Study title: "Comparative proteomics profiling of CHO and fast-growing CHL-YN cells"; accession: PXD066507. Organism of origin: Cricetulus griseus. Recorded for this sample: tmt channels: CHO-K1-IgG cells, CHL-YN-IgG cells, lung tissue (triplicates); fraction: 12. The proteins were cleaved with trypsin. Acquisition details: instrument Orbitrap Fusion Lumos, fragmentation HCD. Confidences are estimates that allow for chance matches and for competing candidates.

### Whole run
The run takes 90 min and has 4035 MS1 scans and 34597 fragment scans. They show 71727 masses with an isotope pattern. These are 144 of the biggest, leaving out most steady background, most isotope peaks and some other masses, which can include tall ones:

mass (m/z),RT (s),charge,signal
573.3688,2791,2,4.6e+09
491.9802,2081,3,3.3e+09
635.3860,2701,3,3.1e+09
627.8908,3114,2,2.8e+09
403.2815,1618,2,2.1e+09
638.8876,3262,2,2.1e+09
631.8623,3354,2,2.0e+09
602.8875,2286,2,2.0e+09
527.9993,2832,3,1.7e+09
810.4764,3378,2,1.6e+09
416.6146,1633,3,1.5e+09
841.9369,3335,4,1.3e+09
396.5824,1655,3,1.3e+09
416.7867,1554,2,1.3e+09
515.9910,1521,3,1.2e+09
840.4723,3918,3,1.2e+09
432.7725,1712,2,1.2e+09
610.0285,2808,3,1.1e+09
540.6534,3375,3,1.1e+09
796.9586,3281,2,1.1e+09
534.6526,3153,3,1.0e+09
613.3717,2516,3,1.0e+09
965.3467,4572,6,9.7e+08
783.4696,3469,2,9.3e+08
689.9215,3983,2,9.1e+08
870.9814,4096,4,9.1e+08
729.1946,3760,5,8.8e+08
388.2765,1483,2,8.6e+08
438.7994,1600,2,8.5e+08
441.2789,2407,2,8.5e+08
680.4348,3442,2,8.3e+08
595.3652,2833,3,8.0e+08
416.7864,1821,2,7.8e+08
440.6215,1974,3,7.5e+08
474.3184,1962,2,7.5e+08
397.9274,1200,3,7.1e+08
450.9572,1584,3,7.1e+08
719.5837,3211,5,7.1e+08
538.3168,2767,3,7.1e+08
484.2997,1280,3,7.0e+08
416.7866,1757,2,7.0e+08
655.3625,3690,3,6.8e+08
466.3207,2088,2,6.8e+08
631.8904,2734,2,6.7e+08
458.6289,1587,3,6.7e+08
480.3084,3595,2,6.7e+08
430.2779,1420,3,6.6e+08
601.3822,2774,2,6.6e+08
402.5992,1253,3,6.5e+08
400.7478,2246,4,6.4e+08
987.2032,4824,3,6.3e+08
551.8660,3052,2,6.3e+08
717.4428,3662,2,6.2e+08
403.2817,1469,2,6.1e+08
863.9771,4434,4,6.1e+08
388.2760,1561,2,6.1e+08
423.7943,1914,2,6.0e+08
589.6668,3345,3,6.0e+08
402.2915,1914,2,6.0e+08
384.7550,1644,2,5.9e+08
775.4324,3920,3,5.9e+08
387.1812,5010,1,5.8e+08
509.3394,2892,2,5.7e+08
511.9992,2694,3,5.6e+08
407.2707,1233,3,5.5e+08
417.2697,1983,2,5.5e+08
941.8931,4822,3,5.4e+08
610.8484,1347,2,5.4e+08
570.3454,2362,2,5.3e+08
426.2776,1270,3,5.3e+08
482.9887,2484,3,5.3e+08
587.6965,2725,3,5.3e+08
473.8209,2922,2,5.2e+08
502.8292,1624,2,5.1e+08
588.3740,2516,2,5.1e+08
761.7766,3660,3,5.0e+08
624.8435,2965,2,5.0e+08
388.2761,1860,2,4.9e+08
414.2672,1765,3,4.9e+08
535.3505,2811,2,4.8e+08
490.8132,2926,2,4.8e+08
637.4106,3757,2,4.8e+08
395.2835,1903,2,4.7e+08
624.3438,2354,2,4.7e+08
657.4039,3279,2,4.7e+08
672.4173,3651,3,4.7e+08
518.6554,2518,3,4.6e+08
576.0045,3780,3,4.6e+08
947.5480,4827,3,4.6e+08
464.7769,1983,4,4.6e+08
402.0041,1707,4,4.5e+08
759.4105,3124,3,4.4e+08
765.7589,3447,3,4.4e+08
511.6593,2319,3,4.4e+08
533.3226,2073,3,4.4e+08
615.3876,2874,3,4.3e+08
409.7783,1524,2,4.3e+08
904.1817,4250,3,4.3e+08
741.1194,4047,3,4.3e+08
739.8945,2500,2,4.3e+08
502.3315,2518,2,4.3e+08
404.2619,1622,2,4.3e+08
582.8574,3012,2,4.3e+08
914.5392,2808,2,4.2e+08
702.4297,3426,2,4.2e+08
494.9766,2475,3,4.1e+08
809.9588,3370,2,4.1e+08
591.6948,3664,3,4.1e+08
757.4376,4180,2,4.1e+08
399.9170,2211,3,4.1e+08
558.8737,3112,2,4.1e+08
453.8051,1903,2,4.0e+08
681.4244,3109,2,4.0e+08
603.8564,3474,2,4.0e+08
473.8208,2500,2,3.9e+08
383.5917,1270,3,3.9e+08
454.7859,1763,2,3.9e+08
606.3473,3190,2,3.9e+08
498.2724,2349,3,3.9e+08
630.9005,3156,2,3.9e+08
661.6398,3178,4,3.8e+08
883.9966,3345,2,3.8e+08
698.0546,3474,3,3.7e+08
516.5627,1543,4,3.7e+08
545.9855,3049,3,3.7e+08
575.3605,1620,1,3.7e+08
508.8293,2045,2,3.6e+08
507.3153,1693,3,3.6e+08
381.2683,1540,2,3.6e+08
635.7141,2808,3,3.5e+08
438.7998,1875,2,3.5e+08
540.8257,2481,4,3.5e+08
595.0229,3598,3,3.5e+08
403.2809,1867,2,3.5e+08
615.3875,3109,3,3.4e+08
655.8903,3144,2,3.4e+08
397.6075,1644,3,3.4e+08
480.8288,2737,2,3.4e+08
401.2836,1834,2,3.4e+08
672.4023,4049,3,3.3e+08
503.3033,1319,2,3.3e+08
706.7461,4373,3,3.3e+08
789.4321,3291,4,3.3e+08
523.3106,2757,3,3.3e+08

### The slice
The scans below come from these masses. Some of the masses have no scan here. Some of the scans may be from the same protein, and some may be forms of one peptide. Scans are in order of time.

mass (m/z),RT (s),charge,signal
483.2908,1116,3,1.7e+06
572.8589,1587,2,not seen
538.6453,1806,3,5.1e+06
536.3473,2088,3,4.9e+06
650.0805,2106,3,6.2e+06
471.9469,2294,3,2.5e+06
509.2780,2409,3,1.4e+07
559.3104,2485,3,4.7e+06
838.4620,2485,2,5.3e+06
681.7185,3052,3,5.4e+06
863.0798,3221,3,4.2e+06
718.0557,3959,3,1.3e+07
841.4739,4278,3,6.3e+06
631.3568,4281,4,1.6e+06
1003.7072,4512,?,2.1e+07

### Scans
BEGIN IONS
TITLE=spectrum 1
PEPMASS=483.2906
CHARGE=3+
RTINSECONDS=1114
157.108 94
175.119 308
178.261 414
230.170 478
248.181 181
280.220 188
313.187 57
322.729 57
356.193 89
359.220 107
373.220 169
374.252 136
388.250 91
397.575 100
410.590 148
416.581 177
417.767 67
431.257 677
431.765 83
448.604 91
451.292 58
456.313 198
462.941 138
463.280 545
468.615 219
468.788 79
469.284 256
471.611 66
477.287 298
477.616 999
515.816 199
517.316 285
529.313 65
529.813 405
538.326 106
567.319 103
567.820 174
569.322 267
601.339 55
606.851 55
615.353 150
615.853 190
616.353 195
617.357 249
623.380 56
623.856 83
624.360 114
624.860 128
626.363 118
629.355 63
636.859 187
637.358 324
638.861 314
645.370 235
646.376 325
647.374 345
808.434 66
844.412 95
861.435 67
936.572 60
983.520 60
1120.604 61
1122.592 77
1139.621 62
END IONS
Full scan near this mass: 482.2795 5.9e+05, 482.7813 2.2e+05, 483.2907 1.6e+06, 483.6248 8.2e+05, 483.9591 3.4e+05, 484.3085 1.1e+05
Top candidate: (+229.16)-K(+229.16)GMSGRPTR
Estimated probability: 99%
Lower-ranked matches: none found
Annotation: {"157.108": "y1-H2O", "175.119": "y1", "230.170": "intact tag", "322.729": "b2^2+", "356.193": "y3-NH3", "373.220": "y3", "388.250": "b3^2+", "431.765": "b4^2+", "477.287": "precursor-H2O^3+", "477.616": "precursor-NH3^3+", "529.813": "b6-NH3^2+", "538.326": "b6^2+", "844.412": "y8-NH3", "861.435": "y8"}

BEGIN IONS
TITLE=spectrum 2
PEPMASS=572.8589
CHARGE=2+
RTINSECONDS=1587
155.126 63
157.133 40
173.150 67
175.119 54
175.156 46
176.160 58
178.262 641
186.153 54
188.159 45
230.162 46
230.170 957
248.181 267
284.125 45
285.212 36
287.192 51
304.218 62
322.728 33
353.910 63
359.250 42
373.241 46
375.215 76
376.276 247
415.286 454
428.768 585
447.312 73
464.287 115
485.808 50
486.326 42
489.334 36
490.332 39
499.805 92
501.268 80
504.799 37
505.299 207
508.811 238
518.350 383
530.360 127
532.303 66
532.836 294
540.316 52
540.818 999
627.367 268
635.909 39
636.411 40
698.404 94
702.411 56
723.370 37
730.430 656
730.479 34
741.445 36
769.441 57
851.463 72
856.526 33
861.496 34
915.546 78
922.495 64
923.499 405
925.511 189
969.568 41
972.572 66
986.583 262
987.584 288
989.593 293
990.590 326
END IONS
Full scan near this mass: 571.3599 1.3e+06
Top candidate: unidentified

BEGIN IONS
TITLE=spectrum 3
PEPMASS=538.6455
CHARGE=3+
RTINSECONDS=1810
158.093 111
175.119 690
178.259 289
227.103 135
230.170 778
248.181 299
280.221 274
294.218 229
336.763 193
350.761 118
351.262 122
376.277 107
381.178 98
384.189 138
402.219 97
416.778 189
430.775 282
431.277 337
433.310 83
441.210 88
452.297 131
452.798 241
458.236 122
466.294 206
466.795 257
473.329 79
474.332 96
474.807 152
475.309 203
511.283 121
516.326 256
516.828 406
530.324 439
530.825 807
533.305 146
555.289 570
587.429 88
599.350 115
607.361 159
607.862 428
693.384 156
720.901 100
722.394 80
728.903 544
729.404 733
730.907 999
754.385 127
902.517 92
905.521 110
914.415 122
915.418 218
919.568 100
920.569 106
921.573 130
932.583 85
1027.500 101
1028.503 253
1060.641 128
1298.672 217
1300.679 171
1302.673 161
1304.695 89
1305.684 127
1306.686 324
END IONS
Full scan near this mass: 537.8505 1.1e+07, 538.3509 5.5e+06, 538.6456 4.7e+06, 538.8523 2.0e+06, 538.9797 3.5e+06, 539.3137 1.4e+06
Top candidate: (+229.16)-K(+229.16)IC(+57.02)AQPGPER
Estimated probability: 99%
Lower-ranked matches: none found
Annotation: {"158.093": "y1-NH3", "175.119": "y1", "230.170": "intact tag", "294.218": "b1^2+", "350.761": "b2^2+", "381.178": "PGPE internal", "384.189": "y3-NH3", "430.775": "b3^2+", "441.210": "y4-NH3", "458.236": "y4", "466.294": "b4^2+", "530.324": "b5^2+", "555.289": "y5", "587.429": "b1", "607.361": "b7^2+", "754.385": "y7", "914.415": "y8", "1027.500": "y9"}

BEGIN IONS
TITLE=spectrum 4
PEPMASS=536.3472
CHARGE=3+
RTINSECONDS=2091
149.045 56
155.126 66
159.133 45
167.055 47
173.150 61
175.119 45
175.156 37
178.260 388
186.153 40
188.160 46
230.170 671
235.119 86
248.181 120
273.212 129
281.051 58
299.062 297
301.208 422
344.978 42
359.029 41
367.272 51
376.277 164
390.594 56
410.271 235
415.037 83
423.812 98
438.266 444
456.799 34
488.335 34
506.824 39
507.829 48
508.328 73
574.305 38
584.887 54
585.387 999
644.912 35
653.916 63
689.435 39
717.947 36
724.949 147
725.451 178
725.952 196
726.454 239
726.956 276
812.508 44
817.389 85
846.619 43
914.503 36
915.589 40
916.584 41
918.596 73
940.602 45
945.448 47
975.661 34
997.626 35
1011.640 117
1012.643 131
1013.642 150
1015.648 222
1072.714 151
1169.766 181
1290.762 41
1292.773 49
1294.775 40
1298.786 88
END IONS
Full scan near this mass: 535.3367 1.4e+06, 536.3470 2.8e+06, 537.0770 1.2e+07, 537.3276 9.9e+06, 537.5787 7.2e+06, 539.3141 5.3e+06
Top candidate: (+229.16)-AHPPELK(+229.16)K(+229.16)
Estimated probability: 99%
Lower-ranked matches: none found
Annotation: {"230.170": "intact tag", "273.212": "a1", "301.208": "b1", "367.272": "y2^2+", "376.277": "y1", "390.594": "y6^3+", "410.271": "a2", "423.812": "y3^2+", "438.266": "b2", "488.335": "y4^2+", "585.387": "y6^2+", "644.912": "y7-H2O^2+", "653.916": "y7^2+", "846.619": "y3", "975.661": "y4", "1072.714": "y5", "1169.766": "y6"}

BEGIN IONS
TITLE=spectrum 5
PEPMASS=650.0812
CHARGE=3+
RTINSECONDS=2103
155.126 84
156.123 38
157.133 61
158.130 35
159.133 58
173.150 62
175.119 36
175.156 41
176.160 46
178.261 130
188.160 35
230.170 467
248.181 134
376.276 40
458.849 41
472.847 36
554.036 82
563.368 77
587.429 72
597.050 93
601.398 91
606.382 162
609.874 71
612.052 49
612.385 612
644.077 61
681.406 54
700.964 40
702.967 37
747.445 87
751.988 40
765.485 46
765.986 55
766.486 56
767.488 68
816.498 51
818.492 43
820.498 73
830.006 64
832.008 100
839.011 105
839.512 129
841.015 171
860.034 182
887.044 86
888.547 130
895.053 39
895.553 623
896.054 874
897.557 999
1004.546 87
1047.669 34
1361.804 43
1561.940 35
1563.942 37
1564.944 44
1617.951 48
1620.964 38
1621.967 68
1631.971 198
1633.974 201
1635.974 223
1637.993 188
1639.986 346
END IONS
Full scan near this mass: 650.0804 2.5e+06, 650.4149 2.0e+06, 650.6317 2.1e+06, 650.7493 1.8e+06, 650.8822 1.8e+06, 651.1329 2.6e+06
Top candidate: (+229.16)-K(+229.16)K(+229.16)QC(+57.02)RPSK(+229.16)
Estimated probability: 25%
Lower-ranked matches: something else (confidence 75%)
Annotation: {"230.170": "intact tag", "376.276": "y1", "472.847": "b2^2+", "587.429": "b1", "644.077": "precursor-H2O^3+", "681.406": "y7^2+", "1004.546": "y6", "1361.804": "y7"}

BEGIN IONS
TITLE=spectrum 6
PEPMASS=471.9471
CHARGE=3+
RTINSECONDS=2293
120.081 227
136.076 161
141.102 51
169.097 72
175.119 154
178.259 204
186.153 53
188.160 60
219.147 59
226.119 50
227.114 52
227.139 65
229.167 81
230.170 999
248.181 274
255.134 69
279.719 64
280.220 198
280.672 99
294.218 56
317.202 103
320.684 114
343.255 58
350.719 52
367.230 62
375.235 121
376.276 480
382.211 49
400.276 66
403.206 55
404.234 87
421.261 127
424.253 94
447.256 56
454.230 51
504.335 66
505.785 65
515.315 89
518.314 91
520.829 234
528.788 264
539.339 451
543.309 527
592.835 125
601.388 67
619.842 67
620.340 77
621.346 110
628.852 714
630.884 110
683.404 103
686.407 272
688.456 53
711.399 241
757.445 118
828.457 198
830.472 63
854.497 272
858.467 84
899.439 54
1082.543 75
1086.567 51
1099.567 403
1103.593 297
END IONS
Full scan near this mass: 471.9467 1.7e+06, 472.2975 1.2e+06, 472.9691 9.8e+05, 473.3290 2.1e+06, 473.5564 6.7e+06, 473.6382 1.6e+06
Top candidate: (+229.16)-SSRPAFYK(+229.16)
Estimated probability: 99%
Lower-ranked matches: none found
Annotation: {"120.081": "F immonium", "136.076": "Y immonium", "230.170": "intact tag", "280.672": "b3^2+", "317.202": "b1", "320.684": "b4-NH3^2+", "376.276": "y1", "404.234": "b2", "539.339": "y2", "543.309": "b3-NH3", "686.407": "y3", "711.399": "b5-NH3", "757.445": "y4", "854.497": "y5", "858.467": "b6-NH3"}

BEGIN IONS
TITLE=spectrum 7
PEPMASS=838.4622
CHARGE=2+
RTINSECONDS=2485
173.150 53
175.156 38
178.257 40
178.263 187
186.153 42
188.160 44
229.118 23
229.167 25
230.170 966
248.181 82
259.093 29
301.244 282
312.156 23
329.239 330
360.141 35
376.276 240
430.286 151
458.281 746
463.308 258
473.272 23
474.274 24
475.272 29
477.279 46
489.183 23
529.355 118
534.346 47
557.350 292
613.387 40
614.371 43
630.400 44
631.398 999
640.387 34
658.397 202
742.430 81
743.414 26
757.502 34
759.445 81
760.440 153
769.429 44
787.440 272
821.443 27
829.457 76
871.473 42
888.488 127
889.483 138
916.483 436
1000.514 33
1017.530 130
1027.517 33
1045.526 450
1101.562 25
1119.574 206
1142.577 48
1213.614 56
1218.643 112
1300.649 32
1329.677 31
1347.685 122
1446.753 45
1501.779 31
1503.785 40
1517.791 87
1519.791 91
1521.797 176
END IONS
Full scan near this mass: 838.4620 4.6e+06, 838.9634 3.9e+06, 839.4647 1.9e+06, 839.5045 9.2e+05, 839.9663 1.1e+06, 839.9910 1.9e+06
Top candidate: (+229.16)-VEVTEEEPASK(+229.16)
Estimated probability: 99%
Lower-ranked matches: none found
Annotation: {"229.118": "EV internal", "230.170": "intact tag", "259.093": "EE internal", "301.244": "a1", "329.239": "b1", "360.141": "TEE internal", "376.276": "y1", "430.286": "a2", "458.281": "b2", "463.308": "y2", "489.183": "TEEE internal", "529.355": "a3", "534.346": "y3", "557.350": "b3", "613.387": "y4-H2O", "614.371": "y4-NH3", "630.400": "a4", "631.398": "y4", "640.387": "b4-H2O", "658.397": "b4", "742.430": "y5-H2O", "743.414": "y5-NH3", "759.445": "a5", "760.440": "y5", "769.429": "b5-H2O", "787.440": "b5", "829.457": "precursor-H2O^2+", "871.473": "y6-H2O", "888.488": "a6", "889.483": "y6", "916.483": "b6", "1000.514": "y7-H2O", "1017.530": "a7", "1027.517": "b7-H2O", "1045.526": "b7", "1101.562": "y8-H2O", "1119.574": "y8", "1142.577": "b8", "1213.614": "b9", "1218.643": "y9", "1300.649": "b10", "1329.677": "y10-H2O", "1347.685": "y10"}

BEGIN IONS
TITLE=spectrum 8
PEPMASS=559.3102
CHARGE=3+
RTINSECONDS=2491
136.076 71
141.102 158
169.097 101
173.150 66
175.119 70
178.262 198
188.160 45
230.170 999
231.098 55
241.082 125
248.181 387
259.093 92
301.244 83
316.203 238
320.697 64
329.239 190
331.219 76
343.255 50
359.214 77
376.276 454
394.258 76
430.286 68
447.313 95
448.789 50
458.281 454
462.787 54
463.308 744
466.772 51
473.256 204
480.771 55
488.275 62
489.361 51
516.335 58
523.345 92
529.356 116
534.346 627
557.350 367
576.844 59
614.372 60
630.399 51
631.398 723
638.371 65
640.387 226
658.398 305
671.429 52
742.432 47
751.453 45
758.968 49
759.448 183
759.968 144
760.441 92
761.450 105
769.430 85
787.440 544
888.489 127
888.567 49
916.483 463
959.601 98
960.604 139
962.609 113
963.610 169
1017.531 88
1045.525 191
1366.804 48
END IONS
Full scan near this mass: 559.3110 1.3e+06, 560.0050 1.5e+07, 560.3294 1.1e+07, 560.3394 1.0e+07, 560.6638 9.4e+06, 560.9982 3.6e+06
Same neutral mass as scan 7, at another charge and at about the same time. Recurring here: scan 7's b5, b6, b7, y1, y2, y3, y4 and y5.
Top candidate: (+229.16)-VEVTEEEPASK(+229.16)
Estimated probability: 99%
Lower-ranked matches: none found
Annotation: {"141.102": "PA-CO internal", "169.097": "PA internal", "230.170": "intact tag", "231.098": "TE internal", "241.082": "EE-H2O internal", "259.093": "EE internal", "301.244": "a1", "316.203": "y4^2+", "329.239": "b1", "376.276": "y1", "430.286": "a2", "458.281": "b2", "463.308": "y2", "516.335": "y3-H2O", "529.356": "a3", "534.346": "y3", "557.350": "b3", "614.372": "y4-NH3", "630.399": "a4", "631.398": "y4", "640.387": "b4-H2O", "658.398": "b4", "742.432": "y5-H2O", "759.448": "a5", "760.441": "y5", "769.430": "b5-H2O", "787.440": "b5", "888.489": "a6", "916.483": "b6", "1017.531": "a7", "1045.525": "b7"}

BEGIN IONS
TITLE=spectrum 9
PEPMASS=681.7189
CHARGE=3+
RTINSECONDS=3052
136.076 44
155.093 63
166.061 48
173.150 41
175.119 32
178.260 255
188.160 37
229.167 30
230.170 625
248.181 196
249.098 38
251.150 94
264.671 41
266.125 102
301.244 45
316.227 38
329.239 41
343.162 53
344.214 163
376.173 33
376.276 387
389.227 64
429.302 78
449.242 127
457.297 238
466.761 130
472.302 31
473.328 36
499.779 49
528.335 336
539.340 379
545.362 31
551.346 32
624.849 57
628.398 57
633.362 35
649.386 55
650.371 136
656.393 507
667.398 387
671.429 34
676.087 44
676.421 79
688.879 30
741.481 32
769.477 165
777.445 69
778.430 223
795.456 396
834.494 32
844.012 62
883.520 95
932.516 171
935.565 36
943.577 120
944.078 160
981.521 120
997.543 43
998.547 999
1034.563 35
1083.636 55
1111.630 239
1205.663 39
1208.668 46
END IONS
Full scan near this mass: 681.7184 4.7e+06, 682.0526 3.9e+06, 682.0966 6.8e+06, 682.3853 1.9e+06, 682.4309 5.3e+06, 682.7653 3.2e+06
Top candidate: (+229.16)-NLAQLNDIHQQYK(+229.16)
Estimated probability: 99%
Lower-ranked matches: none found
Annotation: {"136.076": "Y immonium", "230.170": "intact tag", "251.150": "IH internal", "266.125": "HQ internal", "343.162": "LND internal", "344.214": "b1", "376.276": "y1", "429.302": "a2", "457.297": "b2", "466.761": "y5^2+", "528.335": "b3", "539.340": "y2", "624.849": "b9^2+", "628.398": "a4", "649.386": "y3-H2O", "650.371": "y3-NH3", "656.393": "b4", "667.398": "y3", "688.879": "b10^2+", "741.481": "a5", "769.477": "b5", "777.445": "y4-H2O", "778.430": "y4-NH3", "795.456": "y4", "883.520": "b6", "932.516": "y5", "981.521": "b7-NH3", "998.547": "b7", "1083.636": "a8", "1111.630": "b8"}

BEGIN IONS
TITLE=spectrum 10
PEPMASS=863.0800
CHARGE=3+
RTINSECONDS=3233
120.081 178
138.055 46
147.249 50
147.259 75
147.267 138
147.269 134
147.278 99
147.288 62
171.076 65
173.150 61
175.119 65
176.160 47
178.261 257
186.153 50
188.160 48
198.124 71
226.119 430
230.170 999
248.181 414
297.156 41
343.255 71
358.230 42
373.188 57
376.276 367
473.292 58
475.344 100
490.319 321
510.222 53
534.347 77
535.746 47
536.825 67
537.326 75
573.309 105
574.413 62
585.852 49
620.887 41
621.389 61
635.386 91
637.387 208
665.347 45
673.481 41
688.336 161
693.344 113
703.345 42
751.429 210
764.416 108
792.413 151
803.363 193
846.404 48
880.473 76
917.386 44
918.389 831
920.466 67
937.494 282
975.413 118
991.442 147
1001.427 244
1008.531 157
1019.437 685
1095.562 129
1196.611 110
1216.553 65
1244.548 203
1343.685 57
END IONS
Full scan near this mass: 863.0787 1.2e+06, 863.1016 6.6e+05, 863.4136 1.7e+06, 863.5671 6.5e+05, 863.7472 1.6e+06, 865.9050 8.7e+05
Top candidate: (+229.16)-DK(+100.02)DDDTPQFTSAGENFNK(+229.16)
Estimated probability: 90%
Lower-ranked matches: none found
Annotation: {"120.081": "F immonium", "198.124": "PQ-CO internal", "226.119": "PQ internal", "230.170": "intact tag", "373.188": "PQF internal", "376.276": "y1", "473.292": "y2-NH3", "490.319": "y2", "510.222": "b6^2+", "573.309": "b2", "637.387": "y3", "688.336": "b3", "751.429": "y4", "803.363": "b4", "880.473": "y5", "918.389": "b5", "920.466": "y6-NH3", "937.494": "y6", "991.442": "a6", "1001.427": "b6-H2O", "1008.531": "y7", "1019.437": "b6", "1095.562": "y8", "1196.611": "y9", "1216.553": "a8", "1244.548": "b8", "1343.685": "y10"}

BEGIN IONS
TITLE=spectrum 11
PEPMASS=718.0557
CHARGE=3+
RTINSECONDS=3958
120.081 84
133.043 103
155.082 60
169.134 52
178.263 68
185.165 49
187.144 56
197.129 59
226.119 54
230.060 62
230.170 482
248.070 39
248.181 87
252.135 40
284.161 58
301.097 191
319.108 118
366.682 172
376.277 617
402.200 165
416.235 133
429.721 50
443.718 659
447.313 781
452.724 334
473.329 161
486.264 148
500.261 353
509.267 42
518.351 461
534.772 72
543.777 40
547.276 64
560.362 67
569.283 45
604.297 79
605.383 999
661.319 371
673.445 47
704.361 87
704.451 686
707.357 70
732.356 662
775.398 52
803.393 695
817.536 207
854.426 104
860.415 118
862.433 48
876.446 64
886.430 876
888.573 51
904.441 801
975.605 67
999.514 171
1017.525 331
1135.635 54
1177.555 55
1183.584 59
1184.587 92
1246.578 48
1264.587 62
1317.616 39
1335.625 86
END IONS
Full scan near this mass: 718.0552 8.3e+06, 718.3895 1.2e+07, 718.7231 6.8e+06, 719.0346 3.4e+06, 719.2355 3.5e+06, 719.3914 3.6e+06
Top candidate: (+229.16)-ADMGGAATIC(+57.02)SAIVSAAK(+229.16)
Estimated probability: 99%
Lower-ranked matches: none found
Annotation: {"133.043": "C(cam) immonium", "230.060": "C(+57.02)S-H2O internal", "230.170": "intact tag", "248.070": "C(+57.02)S internal", "301.097": "C(+57.02)SA-H2O internal", "319.108": "C(+57.02)SA internal", "376.277": "y1", "416.235": "b2", "447.313": "y2", "518.351": "y3", "547.276": "b3", "604.297": "b4", "605.383": "y4", "661.319": "b5", "704.361": "a6", "704.451": "y5", "732.356": "b6", "775.398": "a7", "803.393": "b7", "817.536": "y6", "876.446": "a8", "886.430": "b8-H2O", "888.573": "y7", "904.441": "b8", "975.605": "y8", "999.514": "b9-H2O", "1017.525": "b9", "1135.635": "y9", "1177.555": "b10", "1246.578": "b11-H2O", "1264.587": "b11", "1317.616": "b12-H2O", "1335.625": "b12"}

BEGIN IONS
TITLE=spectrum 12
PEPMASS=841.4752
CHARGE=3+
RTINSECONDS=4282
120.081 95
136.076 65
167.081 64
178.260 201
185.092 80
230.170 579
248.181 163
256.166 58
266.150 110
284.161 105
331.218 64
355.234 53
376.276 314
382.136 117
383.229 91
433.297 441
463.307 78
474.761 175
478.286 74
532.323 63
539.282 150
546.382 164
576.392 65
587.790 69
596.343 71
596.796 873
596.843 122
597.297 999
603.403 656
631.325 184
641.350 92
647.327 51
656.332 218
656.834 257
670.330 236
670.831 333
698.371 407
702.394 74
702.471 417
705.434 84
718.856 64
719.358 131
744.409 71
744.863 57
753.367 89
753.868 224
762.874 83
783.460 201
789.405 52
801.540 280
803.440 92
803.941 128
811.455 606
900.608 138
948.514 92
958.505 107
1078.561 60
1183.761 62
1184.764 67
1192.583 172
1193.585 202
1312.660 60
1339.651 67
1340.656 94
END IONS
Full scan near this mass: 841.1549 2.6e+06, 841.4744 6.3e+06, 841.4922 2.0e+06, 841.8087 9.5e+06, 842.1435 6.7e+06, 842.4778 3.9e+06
Top candidate: (+229.16)-TFYGLHEDFPSVVVVGLGK(+229.16)
Estimated probability: 99%
Lower-ranked matches: none found
Annotation: {"120.081": "F immonium", "136.076": "Y immonium", "167.081": "PS-H2O internal", "185.092": "PS internal", "230.170": "intact tag", "256.166": "VVG internal", "266.150": "PSV-H2O internal", "284.161": "PSV internal", "331.218": "b1", "355.234": "VVVG internal", "376.276": "y1", "382.136": "HED internal", "383.229": "PSVV internal", "433.297": "y2", "474.761": "b6^2+", "478.286": "b2", "539.282": "b7^2+", "546.382": "y3", "587.790": "b8-H2O^2+", "596.796": "b8^2+", "597.297": "b8^2+ 13C", "603.403": "y4", "641.350": "b3", "670.330": "b9^2+", "670.831": "b9^2+ 13C", "698.371": "b4", "702.471": "y5", "718.856": "b10^2+", "753.367": "b11-H2O^2+", "783.460": "a5", "801.540": "y6", "811.455": "b5", "900.608": "y7", "948.514": "b6", "1183.761": "y10", "1184.764": "y10 13C", "1192.583": "b8", "1193.585": "b8 13C", "1339.651": "b9", "1340.656": "b9 13C"}

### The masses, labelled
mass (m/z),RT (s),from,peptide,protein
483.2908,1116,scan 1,(+229.16)-K(+229.16)GMSGRPTR,Lap3
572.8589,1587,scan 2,unlabelled,-
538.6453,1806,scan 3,(+229.16)-K(+229.16)IC(+57.02)AQPGPER,Surf6
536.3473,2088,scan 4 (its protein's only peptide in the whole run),(+229.16)-AHPPELK(+229.16)K(+229.16),Small nuclear ribonucleoprotein G (G3HVZ6) (rests on one peptide)
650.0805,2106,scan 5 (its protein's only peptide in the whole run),(+229.16)-K(+229.16)K(+229.16)QC(+57.02)RPSK(+229.16) (only a guess),"Igfbp3, if the peptide is right (rests on one peptide)"
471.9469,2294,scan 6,(+229.16)-SSRPAFYK(+229.16),Plg
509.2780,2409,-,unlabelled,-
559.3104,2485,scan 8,(+229.16)-VEVTEEEPASK(+229.16),Surf6
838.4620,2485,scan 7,(+229.16)-VEVTEEEPASK(+229.16),Surf6
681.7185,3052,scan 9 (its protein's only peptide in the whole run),(+229.16)-NLAQLNDIHQQYK(+229.16),Sterol regulatory element-binding protein 2 (G3IBR7) (rests on one peptide)
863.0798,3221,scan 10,(+229.16)-DK(+100.02)DDDTPQFTSAGENFNK(+229.16),Lap3
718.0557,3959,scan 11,(+229.16)-ADMGGAATIC(+57.02)SAIVSAAK(+229.16),Lap3
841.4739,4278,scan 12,(+229.16)-TFYGLHEDFPSVVVVGLGK(+229.16),Lap3
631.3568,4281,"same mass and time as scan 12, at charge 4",(+229.16)-TFYGLHEDFPSVVVVGLGK(+229.16),Lap3
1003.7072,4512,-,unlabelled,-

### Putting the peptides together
- Scans 1, 10, 11 and 12: 4 peptides of Cytosol aminopeptidase (Lap3, A0A098KXE1). These scans cover residues 44-61, 85-103, 304-321 and 497-505 of its 519 residues.
- Scans 3, 7 and 8: 2 peptides of Surfeit locus protein 6 (Surf6, A0A9J7GA44). These scans cover residues 17-26 and 195-205 of its 353 residues.